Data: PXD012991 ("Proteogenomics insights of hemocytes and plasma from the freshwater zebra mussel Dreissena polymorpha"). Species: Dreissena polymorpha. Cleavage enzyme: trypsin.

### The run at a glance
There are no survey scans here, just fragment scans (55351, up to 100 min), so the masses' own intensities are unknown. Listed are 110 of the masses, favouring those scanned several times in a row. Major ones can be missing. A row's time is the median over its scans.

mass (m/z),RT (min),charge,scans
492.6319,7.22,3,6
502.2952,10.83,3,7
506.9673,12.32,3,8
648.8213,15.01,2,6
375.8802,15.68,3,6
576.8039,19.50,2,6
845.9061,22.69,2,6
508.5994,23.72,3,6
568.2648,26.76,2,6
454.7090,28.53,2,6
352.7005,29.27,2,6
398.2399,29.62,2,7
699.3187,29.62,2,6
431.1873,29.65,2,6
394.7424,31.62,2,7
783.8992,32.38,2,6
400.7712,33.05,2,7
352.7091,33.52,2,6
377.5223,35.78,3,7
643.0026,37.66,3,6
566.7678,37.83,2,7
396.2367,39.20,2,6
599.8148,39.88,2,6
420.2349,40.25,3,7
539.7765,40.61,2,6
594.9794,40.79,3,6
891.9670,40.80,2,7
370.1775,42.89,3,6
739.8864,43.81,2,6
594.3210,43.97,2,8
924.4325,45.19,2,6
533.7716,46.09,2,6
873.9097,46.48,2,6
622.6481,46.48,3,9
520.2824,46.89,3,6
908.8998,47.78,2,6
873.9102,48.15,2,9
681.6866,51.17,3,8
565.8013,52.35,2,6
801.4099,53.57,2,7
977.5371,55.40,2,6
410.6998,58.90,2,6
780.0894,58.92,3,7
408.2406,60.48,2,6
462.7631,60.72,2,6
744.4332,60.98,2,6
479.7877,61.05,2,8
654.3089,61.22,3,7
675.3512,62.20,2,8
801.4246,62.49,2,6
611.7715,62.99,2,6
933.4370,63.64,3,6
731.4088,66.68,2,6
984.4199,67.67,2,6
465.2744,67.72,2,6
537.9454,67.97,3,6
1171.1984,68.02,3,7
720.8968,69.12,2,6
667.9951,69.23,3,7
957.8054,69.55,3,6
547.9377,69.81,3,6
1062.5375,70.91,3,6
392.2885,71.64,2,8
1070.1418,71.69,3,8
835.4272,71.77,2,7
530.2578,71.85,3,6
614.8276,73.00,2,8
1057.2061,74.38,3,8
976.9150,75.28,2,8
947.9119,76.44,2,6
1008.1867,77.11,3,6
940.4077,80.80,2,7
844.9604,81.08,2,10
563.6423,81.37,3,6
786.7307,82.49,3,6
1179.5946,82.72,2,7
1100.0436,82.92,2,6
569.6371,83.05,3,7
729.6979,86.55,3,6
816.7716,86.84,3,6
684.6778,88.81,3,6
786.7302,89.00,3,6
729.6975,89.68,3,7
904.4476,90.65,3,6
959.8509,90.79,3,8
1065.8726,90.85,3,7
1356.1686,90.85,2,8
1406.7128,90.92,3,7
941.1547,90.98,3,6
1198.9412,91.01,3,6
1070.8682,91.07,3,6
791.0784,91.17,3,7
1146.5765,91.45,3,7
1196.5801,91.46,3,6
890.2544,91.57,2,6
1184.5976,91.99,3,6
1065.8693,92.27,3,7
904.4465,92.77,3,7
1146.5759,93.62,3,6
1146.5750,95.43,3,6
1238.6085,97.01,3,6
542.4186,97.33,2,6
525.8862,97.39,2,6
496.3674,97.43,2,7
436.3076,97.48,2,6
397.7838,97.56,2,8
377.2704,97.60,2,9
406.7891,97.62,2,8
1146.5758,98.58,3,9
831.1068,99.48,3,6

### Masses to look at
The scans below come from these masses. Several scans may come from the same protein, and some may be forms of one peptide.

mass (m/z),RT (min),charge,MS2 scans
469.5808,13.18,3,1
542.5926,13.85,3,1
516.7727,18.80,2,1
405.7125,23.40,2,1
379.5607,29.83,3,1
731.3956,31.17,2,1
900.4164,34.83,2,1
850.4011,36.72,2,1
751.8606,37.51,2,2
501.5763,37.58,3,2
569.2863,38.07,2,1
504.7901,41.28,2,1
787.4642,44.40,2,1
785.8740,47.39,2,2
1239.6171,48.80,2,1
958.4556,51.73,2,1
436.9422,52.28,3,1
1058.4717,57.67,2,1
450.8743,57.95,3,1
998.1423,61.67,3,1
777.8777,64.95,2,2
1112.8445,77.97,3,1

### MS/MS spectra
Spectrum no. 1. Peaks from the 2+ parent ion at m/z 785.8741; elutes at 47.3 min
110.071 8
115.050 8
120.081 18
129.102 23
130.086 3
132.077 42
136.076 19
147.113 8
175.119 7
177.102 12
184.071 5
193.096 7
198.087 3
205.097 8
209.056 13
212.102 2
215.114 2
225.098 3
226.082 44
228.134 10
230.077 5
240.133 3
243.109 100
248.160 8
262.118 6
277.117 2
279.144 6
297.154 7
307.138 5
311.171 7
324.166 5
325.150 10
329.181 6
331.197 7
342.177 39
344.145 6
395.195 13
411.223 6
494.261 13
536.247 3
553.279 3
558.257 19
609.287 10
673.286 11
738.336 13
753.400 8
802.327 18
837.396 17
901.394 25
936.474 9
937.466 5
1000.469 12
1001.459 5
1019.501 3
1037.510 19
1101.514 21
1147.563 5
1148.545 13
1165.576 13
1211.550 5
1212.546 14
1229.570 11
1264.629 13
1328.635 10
Sequences that fit:
1. NQVQTVVEDYM(+15.99)TK - 0.99
From: Tetraspanin (DPMN_123724, A0A9D4GQW6)
Ions assigned: y1-H2O+ = 129.102, y1-NH3+ = 130.086, Y immonium = 136.076, y1+ = 147.113, a2+ = 215.114, b2-H2O+ = 225.098, b2-NH3+ = 226.082, int(QV) = 228.134, b2+ = 243.109, y2+ = 248.160, int(VQT-H2O) = 311.171, b3-H2O+ = 324.166, b3-NH3+ = 325.150, int(VQT) = 329.181, y3-CH4SO+ = 331.197, b3+ = 342.177, int(VED) = 344.145, y3+ = 395.195, y4-CH4SO+ = 494.261, y4+ = 558.257, y5-CH4SO+ = 609.287, y5+ = 673.286, y6+ = 802.327, y7-CH4SO+ = 837.396, y7+ = 901.394, y8+ = 1000.469, y9-CH4SO+ = 1037.510, y9+ = 1101.514, y10-CH4SO+ = 1165.576, y10-H2O+ = 1211.550, y10-NH3+ = 1212.546, y10+ = 1229.570, y11+ = 1328.635

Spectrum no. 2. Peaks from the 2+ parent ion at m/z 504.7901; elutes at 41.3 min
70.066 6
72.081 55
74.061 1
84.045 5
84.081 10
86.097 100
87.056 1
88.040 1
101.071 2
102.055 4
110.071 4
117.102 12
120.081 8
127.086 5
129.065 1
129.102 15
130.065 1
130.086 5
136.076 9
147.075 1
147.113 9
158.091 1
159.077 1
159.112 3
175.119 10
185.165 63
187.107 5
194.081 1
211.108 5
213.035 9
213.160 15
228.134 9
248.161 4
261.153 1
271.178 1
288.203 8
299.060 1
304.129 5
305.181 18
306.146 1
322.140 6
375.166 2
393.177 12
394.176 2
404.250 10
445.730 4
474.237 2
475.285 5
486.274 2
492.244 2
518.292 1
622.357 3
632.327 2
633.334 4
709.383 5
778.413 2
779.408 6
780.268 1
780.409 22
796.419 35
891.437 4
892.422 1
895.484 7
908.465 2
Sequences that fit:
1. IVSSFAVGTK - 0.99
From: Acetyl-CoA hydrolase (DPMN_118907, A0A9D4GI90)
Ions assigned: V immonium = 72.081, T immonium = 74.061, K-NH3 immonium = 84.081, L/I immonium = 86.097, F immonium = 120.081, y1-H2O+ = 129.102, y1-NH3+ = 130.086, y1+ = 147.113, int(GT) = 159.077, int(VS-CO) = 159.112, a2+ = 185.165, int(VS) = 187.107, b2+ = 213.160, int(AVG) = 228.134, y2+ = 248.161, int(SSF-H2O) = 304.129, y3+ = 305.181, int(SFA) = 306.146, int(SSF) = 322.140, int(SSFA) = 393.177, y4+ = 404.250, y5+ = 475.285, y6+ = 622.357, y7+ = 709.383, y8-H2O+ = 778.413, y8+ = 796.419, y9+ = 895.484

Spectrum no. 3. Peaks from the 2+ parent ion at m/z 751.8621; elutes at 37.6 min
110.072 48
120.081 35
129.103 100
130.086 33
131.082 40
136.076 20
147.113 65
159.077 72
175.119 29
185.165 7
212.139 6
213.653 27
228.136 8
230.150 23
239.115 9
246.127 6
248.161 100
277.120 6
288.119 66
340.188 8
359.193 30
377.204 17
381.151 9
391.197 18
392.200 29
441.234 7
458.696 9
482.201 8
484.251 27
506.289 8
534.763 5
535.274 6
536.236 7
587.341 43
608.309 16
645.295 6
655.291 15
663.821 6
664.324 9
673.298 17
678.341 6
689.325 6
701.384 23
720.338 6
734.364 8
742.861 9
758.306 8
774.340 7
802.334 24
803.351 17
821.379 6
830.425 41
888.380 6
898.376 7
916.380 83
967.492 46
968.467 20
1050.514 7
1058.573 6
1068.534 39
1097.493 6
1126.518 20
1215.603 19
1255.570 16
Sequences that fit:
1. SAEFTHENPLETK - 0.99
From: Sodium/potassium-transporting ATPase subunit alpha (DPMN_079356, A0A9D3YSY5)
Ions assigned: H immonium = 110.072, F immonium = 120.081, y1-H2O+ = 129.103, y1-NH3+ = 130.086, a2+ = 131.082, y1+ = 147.113, b2+ = 159.077, y2-H2O+ = 230.150, int(TH) = 239.115, y2+ = 248.161, int(EF) = 277.120, b3+ = 288.119, int(PLE) = 340.188, y3-H2O+ = 359.193, y3+ = 377.204, int(HEN) = 381.151, int(PLET) = 441.234, b8++ = 458.696, int(THEN) = 482.201, y8++ = 484.251, b5+ = 536.236, y5+ = 587.341, y10++ = 608.309, b6-H2O+ = 655.291, y11-H2O++ = 663.821, y11-H2O++ M+1 = 664.324, b6+ = 673.298, y6+ = 701.384, p-H2O++ = 742.861, a7+ = 774.340, b7+ = 802.334, y7+ = 830.425, b8-H2O+ = 898.376, b8+ = 916.380, y8+ = 967.492, y9-H2O+ = 1050.514, y9+ = 1068.534, b10+ = 1126.518, y10+ = 1215.603, b11+ = 1255.570

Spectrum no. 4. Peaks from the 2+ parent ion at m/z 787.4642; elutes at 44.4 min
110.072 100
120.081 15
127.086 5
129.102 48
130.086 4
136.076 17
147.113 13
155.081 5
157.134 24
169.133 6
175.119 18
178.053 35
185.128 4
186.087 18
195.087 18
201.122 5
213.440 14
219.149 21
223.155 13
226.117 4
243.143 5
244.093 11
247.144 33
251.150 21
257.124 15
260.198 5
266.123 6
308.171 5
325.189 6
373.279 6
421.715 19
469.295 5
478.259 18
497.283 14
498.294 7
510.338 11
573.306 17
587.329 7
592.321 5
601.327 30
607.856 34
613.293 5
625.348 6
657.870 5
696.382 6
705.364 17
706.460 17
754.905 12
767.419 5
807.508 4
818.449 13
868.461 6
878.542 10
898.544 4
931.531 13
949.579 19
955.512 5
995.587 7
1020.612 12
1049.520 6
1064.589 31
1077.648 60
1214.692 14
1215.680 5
Sequences that fit:
1. VFIHGAAATPVHLIK - 0.99
From: Acetyl-CoA hydrolase (DPMN_118907, A0A9D4GI90)
Ions assigned: H immonium = 110.072, F immonium = 120.081, y1-H2O+ = 129.102, y1-NH3+ = 130.086, y1+ = 147.113, int(HG) = 195.087, a2+ = 219.149, int(IH-CO) = 223.155, b2+ = 247.144, int(IH) = 251.150, y2+ = 260.198, int(HGA) = 266.123, int(IHG) = 308.171, y3+ = 373.279, a4+ = 469.295, b4+ = 497.283, y4+ = 510.338, b12-H2O++ = 592.321, b12++ = 601.327, y12++ = 607.856, b6+ = 625.348, b13++ = 657.870, b7+ = 696.382, y6+ = 706.460, b8+ = 767.419, y7+ = 807.508, b9+ = 868.461, y8+ = 878.542, y9+ = 949.579, y10+ = 1020.612, b11+ = 1064.589, y11+ = 1077.648, y12+ = 1214.692

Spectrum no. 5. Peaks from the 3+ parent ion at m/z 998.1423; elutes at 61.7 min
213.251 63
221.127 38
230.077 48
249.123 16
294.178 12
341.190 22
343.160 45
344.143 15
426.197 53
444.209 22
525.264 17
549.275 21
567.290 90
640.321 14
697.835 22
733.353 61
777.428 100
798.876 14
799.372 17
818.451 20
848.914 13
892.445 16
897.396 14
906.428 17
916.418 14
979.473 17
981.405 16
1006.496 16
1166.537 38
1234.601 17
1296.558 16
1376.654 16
Sequences that fit:
1. TFGDGIIHTSHIDAMVEC(+57.02)NDPLPEHGK at M+2 - 0.85
2. TFGDGIIHTSHIDAMVEC(+57.02)N(+0.98)DPLPEHGK at M+1 - 0.05
From: Acetyl-CoA hydrolase (DPMN_118907, A0A9D4GI90)
Ions assigned, taking the likeliest candidate: a2+ = 221.127, int(ND) = 230.077, b2+ = 249.123, y3+ = 341.190, int(GDGI) = 343.160, y5-H2O+ = 549.275, y5+ = 567.290, b12++ = 640.321, b13++ = 697.835, b14++ = 733.353, y7+ = 777.428, b15++ = 798.876, b15++ M+1 = 799.372, y8+ = 892.445, y9+ = 1006.496, b11+ = 1166.537, b13-H2O+ = 1376.654

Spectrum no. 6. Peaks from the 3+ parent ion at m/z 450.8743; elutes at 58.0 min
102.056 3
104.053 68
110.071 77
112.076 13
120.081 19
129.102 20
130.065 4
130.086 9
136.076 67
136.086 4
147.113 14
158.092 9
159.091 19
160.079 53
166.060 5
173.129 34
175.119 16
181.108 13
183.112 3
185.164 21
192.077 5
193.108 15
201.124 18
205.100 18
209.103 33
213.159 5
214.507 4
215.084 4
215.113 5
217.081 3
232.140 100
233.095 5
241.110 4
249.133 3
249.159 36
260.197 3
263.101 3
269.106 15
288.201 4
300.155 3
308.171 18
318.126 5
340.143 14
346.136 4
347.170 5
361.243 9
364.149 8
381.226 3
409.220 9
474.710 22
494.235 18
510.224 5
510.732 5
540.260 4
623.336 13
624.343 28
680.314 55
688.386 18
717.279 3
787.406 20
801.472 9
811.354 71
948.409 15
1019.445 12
Sequences that fit:
1. MTVAHMWFDGR - 0.99
From: Sodium/potassium-transporting ATPase subunit alpha (DPMN_079356, A0A9D3YSY5)
Ions assigned: M immonium = 104.053, H immonium = 110.071, F immonium = 120.081, y1-NH3+ = 158.092, W immonium = 159.091, int(TV-CO) = 173.129, y1+ = 175.119, int(AH-CO) = 181.108, int(TV-H2O) = 183.112, int(TV) = 201.124, a2+ = 205.100, int(AH) = 209.103, b2-H2O+ = 215.084, y2-NH3+ = 215.113, y2+ = 232.140, b2+ = 233.095, int(HM-CO) = 241.110, int(FD) = 263.101, int(HM) = 269.106, int(VAH) = 308.171, int(MW) = 318.126, int(AHM) = 340.143, y3+ = 347.170, int(TVAH) = 409.220, y7++ = 474.710, y4+ = 494.235, y8++ = 510.224, b5+ = 540.260, y5+ = 680.314, y6+ = 811.354, y7+ = 948.409, y8+ = 1019.445

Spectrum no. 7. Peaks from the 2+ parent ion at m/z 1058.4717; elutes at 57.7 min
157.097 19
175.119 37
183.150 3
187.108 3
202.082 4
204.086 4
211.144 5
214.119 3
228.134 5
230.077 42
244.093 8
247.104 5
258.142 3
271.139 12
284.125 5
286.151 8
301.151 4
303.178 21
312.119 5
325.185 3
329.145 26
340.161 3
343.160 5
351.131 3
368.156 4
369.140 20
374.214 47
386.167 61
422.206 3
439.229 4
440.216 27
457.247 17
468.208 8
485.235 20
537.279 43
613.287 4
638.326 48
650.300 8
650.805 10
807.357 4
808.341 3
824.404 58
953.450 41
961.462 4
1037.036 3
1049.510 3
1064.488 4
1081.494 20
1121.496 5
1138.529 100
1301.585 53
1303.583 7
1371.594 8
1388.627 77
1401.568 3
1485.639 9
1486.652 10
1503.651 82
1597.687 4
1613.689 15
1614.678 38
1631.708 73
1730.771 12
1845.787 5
Sequences that fit:
1. GVNDVQDSYGQEWTYAQR - 0.99
From: Sodium/potassium-transporting ATPase subunit alpha (DPMN_079356, A0A9D3YSY5)
Ions assigned: b2+ = 157.097, y1+ = 175.119, int(ND-CO) = 202.082, int(VN) = 214.119, int(VQ) = 228.134, int(ND) = 230.077, int(QD) = 244.093, b3+ = 271.139, y2-NH3+ = 286.151, y2+ = 303.178, int(VND) = 329.145, int(DVQ) = 343.160, b4-H2O+ = 368.156, b4-NH3+ = 369.140, y3+ = 374.214, b4+ = 386.167, b5-NH3+ = 468.208, b5+ = 485.235, y4+ = 537.279, b6+ = 613.287, y5+ = 638.326, y13-H2O++ = 807.357, y6+ = 824.404, y7+ = 953.450, y8-NH3+ = 1064.488, y8+ = 1081.494, y9-NH3+ = 1121.496, y9+ = 1138.529, y10+ = 1301.585, y11-NH3+ = 1371.594, y11+ = 1388.627, y12-H2O+ = 1485.639, y12-H2O+ M+1 = 1486.652, y12+ = 1503.651, y13-H2O+ = 1613.689, y13-NH3+ = 1614.678, y13+ = 1631.708, y14+ = 1730.771, y15+ = 1845.787

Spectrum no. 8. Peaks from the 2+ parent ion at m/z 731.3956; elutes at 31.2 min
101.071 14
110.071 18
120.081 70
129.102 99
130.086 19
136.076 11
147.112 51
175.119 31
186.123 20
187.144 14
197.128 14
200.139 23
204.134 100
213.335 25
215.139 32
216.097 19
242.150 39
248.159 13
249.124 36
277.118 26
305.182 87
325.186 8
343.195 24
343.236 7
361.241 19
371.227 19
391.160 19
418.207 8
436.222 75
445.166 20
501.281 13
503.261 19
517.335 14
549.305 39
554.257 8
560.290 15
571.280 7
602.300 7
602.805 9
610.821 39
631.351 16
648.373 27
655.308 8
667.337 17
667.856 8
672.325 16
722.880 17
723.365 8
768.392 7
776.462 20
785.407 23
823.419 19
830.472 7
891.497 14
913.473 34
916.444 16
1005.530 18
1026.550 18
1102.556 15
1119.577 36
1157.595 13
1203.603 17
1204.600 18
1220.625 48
Sequences that fit:
1. GAITNNDKVIMTGK - 0.90
From: Acetyl-CoA hydrolase (DPMN_118907, A0A9D4GI90)
Ions assigned: a2+ = 101.071, y1-H2O+ = 129.102, y1-NH3+ = 130.086, y1+ = 147.112, y2-H2O+ = 186.123, int(IT-CO) = 187.144, int(IT-H2O) = 197.128, y2+ = 204.134, int(IT) = 215.139, int(TN) = 216.097, b3+ = 242.150, y3+ = 305.182, b4-H2O+ = 325.186, b4+ = 343.195, y4-H2O+ = 418.207, y4+ = 436.222, int(TNND) = 445.166, y5+ = 549.305, b6-NH3+ = 554.257, y10++ = 560.290, b6+ = 571.280, y11-NH3++ = 602.300, y11-NH3++ M+1 = 602.805, y11++ = 610.821, y6-NH3+ = 631.351, y6+ = 648.373, p-NH3++ = 722.880, y7+ = 776.462, y8+ = 891.497, b9+ = 913.473, y9+ = 1005.530, b10+ = 1026.550, y10-NH3+ = 1102.556, y10+ = 1119.577, b11+ = 1157.595, y11-NH3+ = 1203.603, y11-NH3+ M+1 = 1204.600, y11+ = 1220.625

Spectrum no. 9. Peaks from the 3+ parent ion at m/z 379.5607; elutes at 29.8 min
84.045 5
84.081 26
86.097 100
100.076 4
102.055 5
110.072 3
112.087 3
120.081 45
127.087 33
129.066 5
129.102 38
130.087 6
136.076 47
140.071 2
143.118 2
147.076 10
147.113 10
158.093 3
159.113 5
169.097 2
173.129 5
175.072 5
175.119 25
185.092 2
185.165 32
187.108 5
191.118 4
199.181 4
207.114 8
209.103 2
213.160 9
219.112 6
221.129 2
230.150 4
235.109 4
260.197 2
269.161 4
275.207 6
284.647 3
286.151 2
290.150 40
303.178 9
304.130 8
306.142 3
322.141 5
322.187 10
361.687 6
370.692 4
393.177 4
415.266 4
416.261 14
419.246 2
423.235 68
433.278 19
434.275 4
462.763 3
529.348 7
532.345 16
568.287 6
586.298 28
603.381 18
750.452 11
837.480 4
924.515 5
Relative to scan 2, the neutral mass is about 128.09 Da heavier. Shared peaks include scan 2's b2+ and y1+. Shifted by that mass: scan 2's y3+ to 433.278 (y4+ here), y4+ to 532.345 (y5+ here), y5+ to 603.381 (y6+ here), y6+ to 750.452 (y7+ here), y7+ to 837.480 (y8+ here).
Sequences that fit:
1. IVSSFAVGTKK - 0.99
From: Acetyl-CoA hydrolase (DPMN_118907, A0A9D4GI90)
Ions assigned: K-NH3 immonium = 84.081, L/I immonium = 86.097, F immonium = 120.081, y1-H2O+ = 129.102, y1-NH3+ = 130.087, y1+ = 147.113, a2+ = 185.165, b2+ = 213.160, y2+ = 275.207, int(SSF-H2O) = 304.130, int(SSF) = 322.141, int(SSFA) = 393.177, y4-H2O+ = 415.266, y8++ = 419.246, y4+ = 433.278, y9++ = 462.763, y5+ = 532.345, y6+ = 603.381, y7+ = 750.452, y8+ = 837.480, y9+ = 924.515

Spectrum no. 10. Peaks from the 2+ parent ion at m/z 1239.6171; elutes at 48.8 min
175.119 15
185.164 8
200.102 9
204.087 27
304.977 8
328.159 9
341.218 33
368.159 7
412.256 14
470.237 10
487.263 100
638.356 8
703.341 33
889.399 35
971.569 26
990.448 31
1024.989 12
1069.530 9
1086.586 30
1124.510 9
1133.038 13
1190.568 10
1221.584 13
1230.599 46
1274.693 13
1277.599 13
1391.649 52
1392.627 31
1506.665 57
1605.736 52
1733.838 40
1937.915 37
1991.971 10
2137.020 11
Sequences that fit:
1. VIQAQGFKVDNSSLTGESEPQSR at M+1 - 0.99
From: Sodium/potassium-transporting ATPase subunit alpha (DPMN_079356, A0A9D3YSY5)
Ions assigned: y1+ = 175.119, a2+ = 185.164, int(QA) = 200.102, int(QAQ) = 328.159, b3+ = 341.218, b4+ = 412.256, y4-NH3+ = 470.237, y4+ = 487.263, y6+ = 703.341, y8+ = 889.399, b9+ = 971.569, y9+ = 990.448, y19-NH3++ = 1024.989, b10+ = 1086.586, y21++ = 1133.038, y11+ = 1190.568, p-NH3++ = 1230.599, y12+ = 1277.599, y13+ = 1391.649, y14+ = 1506.665, y15+ = 1605.736, y16+ = 1733.838, y18+ = 1937.915, y20+ = 2137.020

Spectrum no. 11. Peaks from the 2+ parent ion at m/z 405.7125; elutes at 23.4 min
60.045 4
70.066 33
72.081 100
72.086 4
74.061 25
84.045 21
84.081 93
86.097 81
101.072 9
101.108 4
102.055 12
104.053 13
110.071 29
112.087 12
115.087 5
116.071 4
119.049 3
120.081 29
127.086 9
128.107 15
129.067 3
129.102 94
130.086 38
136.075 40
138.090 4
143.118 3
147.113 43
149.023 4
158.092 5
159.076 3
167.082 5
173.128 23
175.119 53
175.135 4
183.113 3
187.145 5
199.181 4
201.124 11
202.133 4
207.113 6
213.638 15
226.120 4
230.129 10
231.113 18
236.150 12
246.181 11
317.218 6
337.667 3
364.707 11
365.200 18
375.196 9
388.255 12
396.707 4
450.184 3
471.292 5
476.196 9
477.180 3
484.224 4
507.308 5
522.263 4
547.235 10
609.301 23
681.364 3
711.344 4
Sequences that fit:
1. QFM(+15.99)AAVK - 0.75
From: Uncharacterized protein (DPMN_126191, A0A9D4GV94), if the peptide is right
Ions assigned: V immonium = 72.081, Q-NH3 immonium = 84.045, K-NH3 immonium = 84.081, a1+ = 101.072, K immonium = 101.108, M immonium = 104.053, F immonium = 120.081, y1-H2O+ = 129.102, y1-NH3+ = 130.086, y1+ = 147.113, y2+ = 246.181, y3+ = 317.218, y4+ = 388.255, p-H2O++ = 396.707, y5-CH4SO+ = 471.292, b4-H2O+ = 476.196, b4-NH3+ = 477.180, b5-H2O+ = 547.235

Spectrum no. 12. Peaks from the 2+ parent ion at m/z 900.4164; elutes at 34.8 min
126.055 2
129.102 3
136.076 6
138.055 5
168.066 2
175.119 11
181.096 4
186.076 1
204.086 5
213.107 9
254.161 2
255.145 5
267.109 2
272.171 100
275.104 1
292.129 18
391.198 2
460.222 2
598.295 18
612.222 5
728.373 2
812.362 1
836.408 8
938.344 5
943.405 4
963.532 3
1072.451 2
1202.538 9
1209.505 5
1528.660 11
Sequences that fit:
1. YQVSIHETEDPNDPR - 0.99
From: Sodium/potassium-transporting ATPase subunit alpha (DPMN_079356, A0A9D3YSY5)
Ions assigned: Y immonium = 136.076, y1+ = 175.119, y2-H2O+ = 254.161, y2-NH3+ = 255.145, int(HE) = 267.109, y2+ = 272.171, b2-NH3+ = 275.104, b2+ = 292.129, b3+ = 391.198, b4-H2O+ = 460.222, y5+ = 598.295, b6+ = 728.373, y8+ = 943.405, y9+ = 1072.451, b10+ = 1202.538, y10+ = 1209.505, b13+ = 1528.660

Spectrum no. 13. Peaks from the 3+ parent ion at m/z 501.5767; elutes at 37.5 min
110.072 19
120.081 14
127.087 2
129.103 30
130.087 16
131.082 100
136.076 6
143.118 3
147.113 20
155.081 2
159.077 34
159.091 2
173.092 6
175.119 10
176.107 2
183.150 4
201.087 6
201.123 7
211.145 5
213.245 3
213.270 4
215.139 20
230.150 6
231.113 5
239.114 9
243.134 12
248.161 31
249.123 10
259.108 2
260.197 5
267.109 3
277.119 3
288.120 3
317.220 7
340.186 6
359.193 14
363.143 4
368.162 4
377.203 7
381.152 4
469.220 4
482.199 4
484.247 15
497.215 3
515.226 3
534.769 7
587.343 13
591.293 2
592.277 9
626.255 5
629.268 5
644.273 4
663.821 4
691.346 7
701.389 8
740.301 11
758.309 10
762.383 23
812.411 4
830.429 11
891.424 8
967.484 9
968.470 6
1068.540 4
Same neutral mass as scan 3, in a different charge state and at about the same time. The peaks in common include scan 3's y2+, y3+, y5+, y6+, y7+, y8+, y8++ and y9+.
Sequences that fit:
1. SAEFTHENPLETK - 0.99
From: Sodium/potassium-transporting ATPase subunit alpha (DPMN_079356, A0A9D3YSY5)
Ions assigned: H immonium = 110.072, F immonium = 120.081, y1-H2O+ = 129.103, y1-NH3+ = 130.087, a2+ = 131.082, y1+ = 147.113, b2+ = 159.077, int(AE-CO) = 173.092, int(PL-CO) = 183.150, int(AE) = 201.087, int(PL) = 211.145, int(LE-CO) = 215.139, y2-H2O+ = 230.150, int(FT-H2O) = 231.113, int(TH) = 239.114, int(LE) = 243.134, y2+ = 248.161, int(FT) = 249.123, int(EF-H2O) = 259.108, int(HE) = 267.109, int(EF) = 277.119, b3+ = 288.120, int(PLE) = 340.186, y3-H2O+ = 359.193, int(HEN-H2O) = 363.143, y3+ = 377.203, int(HEN) = 381.152, int(THEN) = 482.199, y8++ = 484.247, int(EFTH) = 515.226, y9++ = 534.769, y5+ = 587.343, y11-H2O++ = 663.821, y6+ = 701.389, y7-H2O+ = 812.411, y7+ = 830.429, y8+ = 967.484, y9+ = 1068.540

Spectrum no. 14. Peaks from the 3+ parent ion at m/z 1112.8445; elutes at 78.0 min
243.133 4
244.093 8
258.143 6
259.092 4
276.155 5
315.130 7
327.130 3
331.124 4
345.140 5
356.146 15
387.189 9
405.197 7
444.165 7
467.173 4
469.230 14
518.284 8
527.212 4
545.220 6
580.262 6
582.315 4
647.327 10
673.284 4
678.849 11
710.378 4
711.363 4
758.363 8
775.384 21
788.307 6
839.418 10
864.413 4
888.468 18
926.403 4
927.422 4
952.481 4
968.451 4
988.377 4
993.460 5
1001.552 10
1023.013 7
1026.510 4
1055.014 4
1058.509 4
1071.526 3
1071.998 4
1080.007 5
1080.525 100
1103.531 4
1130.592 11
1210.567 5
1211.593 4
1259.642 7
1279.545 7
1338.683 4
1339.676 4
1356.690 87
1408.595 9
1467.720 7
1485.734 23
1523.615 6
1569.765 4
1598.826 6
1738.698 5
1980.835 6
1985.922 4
Sequences that fit:
1. AENETQDAEKYEDTNIEPEELIQEIEEK - 0.75
Ions assigned: int(IE) = 243.133, int(EN) = 244.093, y2-H2O+ = 258.143, int(EE) = 259.092, y2+ = 276.155, b3+ = 315.130, int(NET-H2O) = 327.130, int(DTN) = 331.124, int(NET) = 345.140, int(EPE) = 356.146, y3-H2O+ = 387.189, y3+ = 405.197, int(IEPE) = 469.230, y4+ = 518.284, b5-H2O+ = 527.212, b5+ = 545.220, int(PEELI) = 582.315, y5+ = 647.327, b6+ = 673.284, y11++ = 678.849, int(PEELIQ) = 710.378, y6-NH3+ = 758.363, y6+ = 775.384, b7+ = 788.307, y7+ = 888.468, b16++ = 926.403, b9+ = 988.377, y8+ = 1001.552, y9+ = 1130.592, y10+ = 1259.642, b11+ = 1279.545, y11-H2O+ = 1338.683, y11-NH3+ = 1339.676, y11+ = 1356.690, b12+ = 1408.595, y12-H2O+ = 1467.720, y12+ = 1485.734, b13+ = 1523.615, y13+ = 1598.826, b15+ = 1738.698, b17+ = 1980.835

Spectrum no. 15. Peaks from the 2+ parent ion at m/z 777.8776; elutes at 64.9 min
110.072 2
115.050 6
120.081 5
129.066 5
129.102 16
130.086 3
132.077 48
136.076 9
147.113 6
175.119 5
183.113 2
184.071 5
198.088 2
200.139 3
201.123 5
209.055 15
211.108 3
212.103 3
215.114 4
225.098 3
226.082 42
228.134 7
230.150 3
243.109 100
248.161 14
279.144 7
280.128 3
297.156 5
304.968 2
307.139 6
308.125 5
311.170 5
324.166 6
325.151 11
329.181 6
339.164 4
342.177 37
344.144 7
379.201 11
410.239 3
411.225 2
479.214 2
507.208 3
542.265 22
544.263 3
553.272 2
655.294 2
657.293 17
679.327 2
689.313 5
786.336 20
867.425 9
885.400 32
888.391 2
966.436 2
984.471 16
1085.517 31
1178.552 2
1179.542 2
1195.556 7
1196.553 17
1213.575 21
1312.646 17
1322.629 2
Against scan 1, this peptide measures about 15.99 Da lighter. Recurring here: that scan's b2+, b3+, y1+ and y2+. Moved by the same mass: that scan's y3+ to 379.201, y4+ to 542.265, y5+ to 657.293, y6+ to 786.336, y7+ to 885.400.
Sequences that fit:
1. NQVQTVVEDYMTK - 0.99
From: Tetraspanin (DPMN_123724, A0A9D4GQW6)
Ions assigned: y1-H2O+ = 129.102, y1-NH3+ = 130.086, Y immonium = 136.076, y1+ = 147.113, int(TV-H2O) = 183.113, int(QV-CO) = 200.139, int(TV) = 201.123, a2+ = 215.114, b2-H2O+ = 225.098, b2-NH3+ = 226.082, int(QV) = 228.134, y2-H2O+ = 230.150, b2+ = 243.109, y2+ = 248.161, int(VQT-H2O) = 311.170, b3-H2O+ = 324.166, b3-NH3+ = 325.151, int(VQT) = 329.181, b3+ = 342.177, int(VED) = 344.144, y3+ = 379.201, int(VEDY) = 507.208, y4+ = 542.265, b5-H2O+ = 553.272, y5+ = 657.293, y6+ = 786.336, y7+ = 885.400, y8+ = 984.471, y9+ = 1085.517, y10-H2O+ = 1195.556, y10-NH3+ = 1196.553, y10+ = 1213.575, y11+ = 1312.646

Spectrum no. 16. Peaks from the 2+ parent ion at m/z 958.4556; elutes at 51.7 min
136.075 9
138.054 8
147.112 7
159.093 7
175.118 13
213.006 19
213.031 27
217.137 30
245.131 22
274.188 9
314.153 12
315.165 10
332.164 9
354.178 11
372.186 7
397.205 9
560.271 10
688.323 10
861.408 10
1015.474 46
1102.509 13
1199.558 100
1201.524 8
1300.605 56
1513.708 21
Sequences that fit:
1. MLSAGGVTPSPTEQYSYK - 0.99
From: Uncharacterized protein (DPMN_126191, A0A9D4GV94)
Ions assigned: Y immonium = 136.075, y1+ = 147.112, a2+ = 217.137, b2+ = 245.131, b3-H2O+ = 314.153, int(GGVT) = 315.165, b3+ = 332.164, y3+ = 397.205, y4+ = 560.271, y5+ = 688.323, y8+ = 1015.474, y9+ = 1102.509, y10+ = 1199.558, y11+ = 1300.605, y14+ = 1513.708

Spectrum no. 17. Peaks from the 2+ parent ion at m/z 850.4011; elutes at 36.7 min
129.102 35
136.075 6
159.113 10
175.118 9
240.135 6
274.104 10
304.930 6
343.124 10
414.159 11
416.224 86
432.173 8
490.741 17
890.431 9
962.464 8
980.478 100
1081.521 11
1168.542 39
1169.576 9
Sequences that fit:
1. SASDAVSTPPGTPDPSGR at M+1 - 0.90
From: ABC-type glutathione-S-conjugate transporter (DPMN_023626, A0A9D4LLI4)
Ions assigned: y1+ = 175.118, int(ASD) = 274.104, b4-H2O+ = 343.124, b5-H2O+ = 414.159, y4+ = 416.224, b5+ = 432.173, y10++ = 490.741, y10-H2O+ = 962.464, y10+ = 980.478, y11+ = 1081.521, b13+ = 1168.542

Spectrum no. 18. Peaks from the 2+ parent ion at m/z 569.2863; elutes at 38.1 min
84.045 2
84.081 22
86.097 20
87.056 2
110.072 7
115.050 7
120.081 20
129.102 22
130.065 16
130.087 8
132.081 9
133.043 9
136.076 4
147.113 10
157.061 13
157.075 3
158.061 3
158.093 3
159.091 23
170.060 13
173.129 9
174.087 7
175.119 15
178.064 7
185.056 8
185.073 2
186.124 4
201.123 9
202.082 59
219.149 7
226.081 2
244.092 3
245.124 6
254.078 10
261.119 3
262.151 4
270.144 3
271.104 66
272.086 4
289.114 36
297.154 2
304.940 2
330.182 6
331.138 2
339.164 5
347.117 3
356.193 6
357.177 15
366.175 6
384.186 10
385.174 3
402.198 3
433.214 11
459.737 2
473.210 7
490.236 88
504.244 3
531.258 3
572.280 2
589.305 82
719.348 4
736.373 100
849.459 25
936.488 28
Sequences that fit:
1. SNSLFVGGNSR - 0.99
From: Acetyl-CoA hydrolase (DPMN_118907, A0A9D4GI90)
Ions assigned: L/I immonium = 86.097, N immonium = 87.056, int(GG) = 115.050, F immonium = 120.081, y1-NH3+ = 158.093, int(SL-CO) = 173.129, a2+ = 174.087, y1+ = 175.119, b2-NH3+ = 185.056, int(SL) = 201.123, b2+ = 202.082, y2-NH3+ = 245.124, a3+ = 261.119, y2+ = 262.151, b3-H2O+ = 271.104, b3-NH3+ = 272.086, b3+ = 289.114, b4-H2O+ = 384.186, b4-NH3+ = 385.174, b4+ = 402.198, y4+ = 433.214, y5-NH3+ = 473.210, y5+ = 490.236, b5-H2O+ = 531.258, y6-NH3+ = 572.280, y6+ = 589.305, y7-NH3+ = 719.348, y7+ = 736.373, y8+ = 849.459, y9+ = 936.488

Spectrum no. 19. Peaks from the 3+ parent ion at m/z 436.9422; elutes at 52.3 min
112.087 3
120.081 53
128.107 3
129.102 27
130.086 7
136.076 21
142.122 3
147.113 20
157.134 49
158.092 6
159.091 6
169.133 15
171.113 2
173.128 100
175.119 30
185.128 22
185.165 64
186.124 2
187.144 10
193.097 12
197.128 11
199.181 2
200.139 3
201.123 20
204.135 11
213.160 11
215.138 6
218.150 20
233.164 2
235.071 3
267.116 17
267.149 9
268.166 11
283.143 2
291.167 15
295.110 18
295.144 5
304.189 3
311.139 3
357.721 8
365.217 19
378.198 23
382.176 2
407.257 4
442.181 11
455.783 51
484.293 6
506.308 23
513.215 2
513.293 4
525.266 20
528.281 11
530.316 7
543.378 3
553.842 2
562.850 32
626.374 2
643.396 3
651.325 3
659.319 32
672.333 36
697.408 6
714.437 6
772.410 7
Sequences that fit:
1. ALLTPVAIAAGRR - 0.99
From: Glutathione reductase (DPMN_140831, A0A9D4GC94)
Ions assigned: R-NH3 immonium = 112.087, a2+ = 157.134, y1-NH3+ = 158.092, y1+ = 175.119, b2+ = 185.128, int(PVA) = 268.166, y7++ = 357.721, y8++ = 407.257, y9++ = 455.783, y10++ = 506.308, y5-NH3+ = 513.293, y5+ = 530.316, y11-H2O++ = 553.842, y11++ = 562.850, y6-NH3+ = 626.374, y6+ = 643.396, y7-NH3+ = 697.408, y7+ = 714.437

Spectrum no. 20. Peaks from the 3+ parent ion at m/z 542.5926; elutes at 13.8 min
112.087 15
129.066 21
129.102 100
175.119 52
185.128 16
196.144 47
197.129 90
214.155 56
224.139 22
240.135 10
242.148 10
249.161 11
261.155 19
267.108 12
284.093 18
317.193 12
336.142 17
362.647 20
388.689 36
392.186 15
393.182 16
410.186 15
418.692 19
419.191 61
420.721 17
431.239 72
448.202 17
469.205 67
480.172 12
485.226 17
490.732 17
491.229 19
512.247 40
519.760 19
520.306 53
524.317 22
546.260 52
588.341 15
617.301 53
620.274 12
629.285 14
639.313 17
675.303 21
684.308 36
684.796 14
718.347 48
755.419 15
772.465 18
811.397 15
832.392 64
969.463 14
Sequences that fit:
1. QIQTGEHNTADANAR - 0.99
From: Uncharacterized protein (DPMN_185132, A0A9D4DLL6)
Ions assigned: R-NH3 immonium = 112.087, y1+ = 175.119, a2+ = 214.155, b2-H2O+ = 224.139, b2+ = 242.148, b7-H2O++ = 388.689, y4+ = 431.239, y9++ = 485.226, y5+ = 546.260, y6+ = 617.301, y12-NH3++ = 620.274, b6-H2O+ = 639.313, y13-NH3++ = 684.308, y7+ = 718.347, y8+ = 832.392, y9+ = 969.463

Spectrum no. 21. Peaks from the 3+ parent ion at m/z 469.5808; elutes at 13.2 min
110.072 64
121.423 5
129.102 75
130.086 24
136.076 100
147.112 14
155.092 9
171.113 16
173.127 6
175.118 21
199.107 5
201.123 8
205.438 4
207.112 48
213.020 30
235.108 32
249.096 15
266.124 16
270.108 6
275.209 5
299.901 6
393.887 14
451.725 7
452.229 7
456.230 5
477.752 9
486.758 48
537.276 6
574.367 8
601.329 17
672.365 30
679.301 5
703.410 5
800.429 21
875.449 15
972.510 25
Sequences that fit:
1. YAVTPGDEGGGKKK - 0.99
From: Sodium/potassium-transporting ATPase subunit alpha (DPMN_079356, A0A9D3YSY5)
Ions assigned: y1-H2O+ = 129.102, y1-NH3+ = 130.086, Y immonium = 136.076, y1+ = 147.112, int(AV) = 171.113, int(VT-CO) = 173.127, int(TP) = 199.107, int(VT) = 201.123, a2+ = 207.112, b2+ = 235.108, int(PGD) = 270.108, y2+ = 275.209, y10-H2O++ = 477.752, y10++ = 486.758, y11++ = 537.276, y6+ = 574.367, y7+ = 703.410, y8-H2O+ = 800.429, y9+ = 875.449, y10+ = 972.510

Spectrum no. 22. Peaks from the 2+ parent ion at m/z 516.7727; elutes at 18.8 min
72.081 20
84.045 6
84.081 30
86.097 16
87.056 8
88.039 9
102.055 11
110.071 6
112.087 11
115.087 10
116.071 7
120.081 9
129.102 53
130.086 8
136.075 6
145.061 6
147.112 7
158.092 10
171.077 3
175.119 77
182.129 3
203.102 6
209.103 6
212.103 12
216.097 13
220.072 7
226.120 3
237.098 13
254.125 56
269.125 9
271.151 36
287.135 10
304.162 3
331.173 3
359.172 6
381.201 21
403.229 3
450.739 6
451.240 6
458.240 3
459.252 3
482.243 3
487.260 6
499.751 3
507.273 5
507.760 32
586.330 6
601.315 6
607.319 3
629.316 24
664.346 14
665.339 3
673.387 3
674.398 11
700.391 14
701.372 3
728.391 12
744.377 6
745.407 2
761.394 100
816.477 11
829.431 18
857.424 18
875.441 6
Sequences that fit:
1. NRPGGFVER at M+1 - 0.99
From: Sodium/potassium-transporting ATPase subunit alpha (DPMN_079356, A0A9D3YSY5)
Ions assigned: V immonium = 72.081, E-H2O immonium = 84.045, a1+ = 87.056, E immonium = 102.055, R-NH3 immonium = 112.087, F immonium = 120.081, y1-NH3+ = 158.092, y1+ = 175.119, int(PGG) = 212.103, b2-NH3+ = 254.125, b2+ = 271.151, y2-NH3+ = 287.135, y2+ = 304.162, int(PGGF) = 359.172, y7++ = 381.201, y3+ = 403.229, y8-NH3++ = 450.739, y8-NH3++ M+1 = 451.240, int(PGGFV) = 458.240, y8++ = 459.252, b5+ = 482.243, p-NH3++ = 507.760, y5+ = 607.319, b6+ = 629.316, y6+ = 664.346, a7+ = 700.391, b7+ = 728.391, y7+ = 761.394, a8+ = 829.431, b8+ = 857.424

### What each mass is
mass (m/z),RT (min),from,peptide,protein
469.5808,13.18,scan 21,YAVTPGDEGGGKKK,Sodium/potassium-transporting ATPase subunit alpha (A0A9D3YSY5)
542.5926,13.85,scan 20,QIQTGEHNTADANAR,Uncharacterized protein (A0A9D4DLL6)
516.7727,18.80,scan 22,NRPGGFVER at M+1,Sodium/potassium-transporting ATPase subunit alpha (A0A9D3YSY5)
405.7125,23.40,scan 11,QFM(+15.99)AAVK (uncertain),"Uncharacterized protein (A0A9D4GV94), if the peptide is right"
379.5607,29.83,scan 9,IVSSFAVGTKK,Acetyl-CoA hydrolase (A0A9D4GI90)
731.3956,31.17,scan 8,GAITNNDKVIMTGK,Acetyl-CoA hydrolase (A0A9D4GI90)
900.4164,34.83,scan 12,YQVSIHETEDPNDPR,Sodium/potassium-transporting ATPase subunit alpha (A0A9D3YSY5)
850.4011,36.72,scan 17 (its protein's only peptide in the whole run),SASDAVSTPPGTPDPSGR at M+1,ABC-type glutathione-S-conjugate transporter (A0A9D4LLI4) (rests on one peptide)
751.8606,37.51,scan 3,SAEFTHENPLETK,Sodium/potassium-transporting ATPase subunit alpha (A0A9D3YSY5)
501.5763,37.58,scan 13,SAEFTHENPLETK,Sodium/potassium-transporting ATPase subunit alpha (A0A9D3YSY5)
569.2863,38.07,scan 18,SNSLFVGGNSR,Acetyl-CoA hydrolase (A0A9D4GI90)
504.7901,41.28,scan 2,IVSSFAVGTK,Acetyl-CoA hydrolase (A0A9D4GI90)
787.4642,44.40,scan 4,VFIHGAAATPVHLIK,Acetyl-CoA hydrolase (A0A9D4GI90)
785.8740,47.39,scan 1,NQVQTVVEDYM(+15.99)TK,Tetraspanin (A0A9D4GQW6)
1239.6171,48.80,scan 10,VIQAQGFKVDNSSLTGESEPQSR at M+1,Sodium/potassium-transporting ATPase subunit alpha (A0A9D3YSY5)
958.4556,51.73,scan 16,MLSAGGVTPSPTEQYSYK,Uncharacterized protein (A0A9D4GV94)
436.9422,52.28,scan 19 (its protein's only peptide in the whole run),ALLTPVAIAAGRR,Glutathione reductase (A0A9D4GC94) (rests on one peptide)
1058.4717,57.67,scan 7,GVNDVQDSYGQEWTYAQR,Sodium/potassium-transporting ATPase subunit alpha (A0A9D3YSY5)
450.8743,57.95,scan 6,MTVAHMWFDGR,Sodium/potassium-transporting ATPase subunit alpha (A0A9D3YSY5)
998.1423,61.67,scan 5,TFGDGIIHTSHIDAMVEC(+57.02)NDPLPEHGK at M+2,Acetyl-CoA hydrolase (A0A9D4GI90)
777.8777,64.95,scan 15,NQVQTVVEDYMTK,Tetraspanin (A0A9D4GQW6)
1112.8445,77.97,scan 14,AENETQDAEKYEDTNIEPEELIQEIEEK (uncertain),-

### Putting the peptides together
- Scans 2, 4, 5, 8, 9 and 18: 6 peptides of Acetyl-CoA hydrolase (DPMN_118907, A0A9D4GI90). These scans cover residues 60-74, 112-122, 197-223 and 287-311 of its 411 residues.
- Scans 3, 6, 7, 10, 12, 13, 21 and 22: 7 peptides of Sodium/potassium-transporting ATPase subunit alpha (DPMN_079356, A0A9D3YSY5). These scans cover residues 20-33, 213-248, 394-404, 496-510, 902-919 and 1019-1027 of its 1031 residues.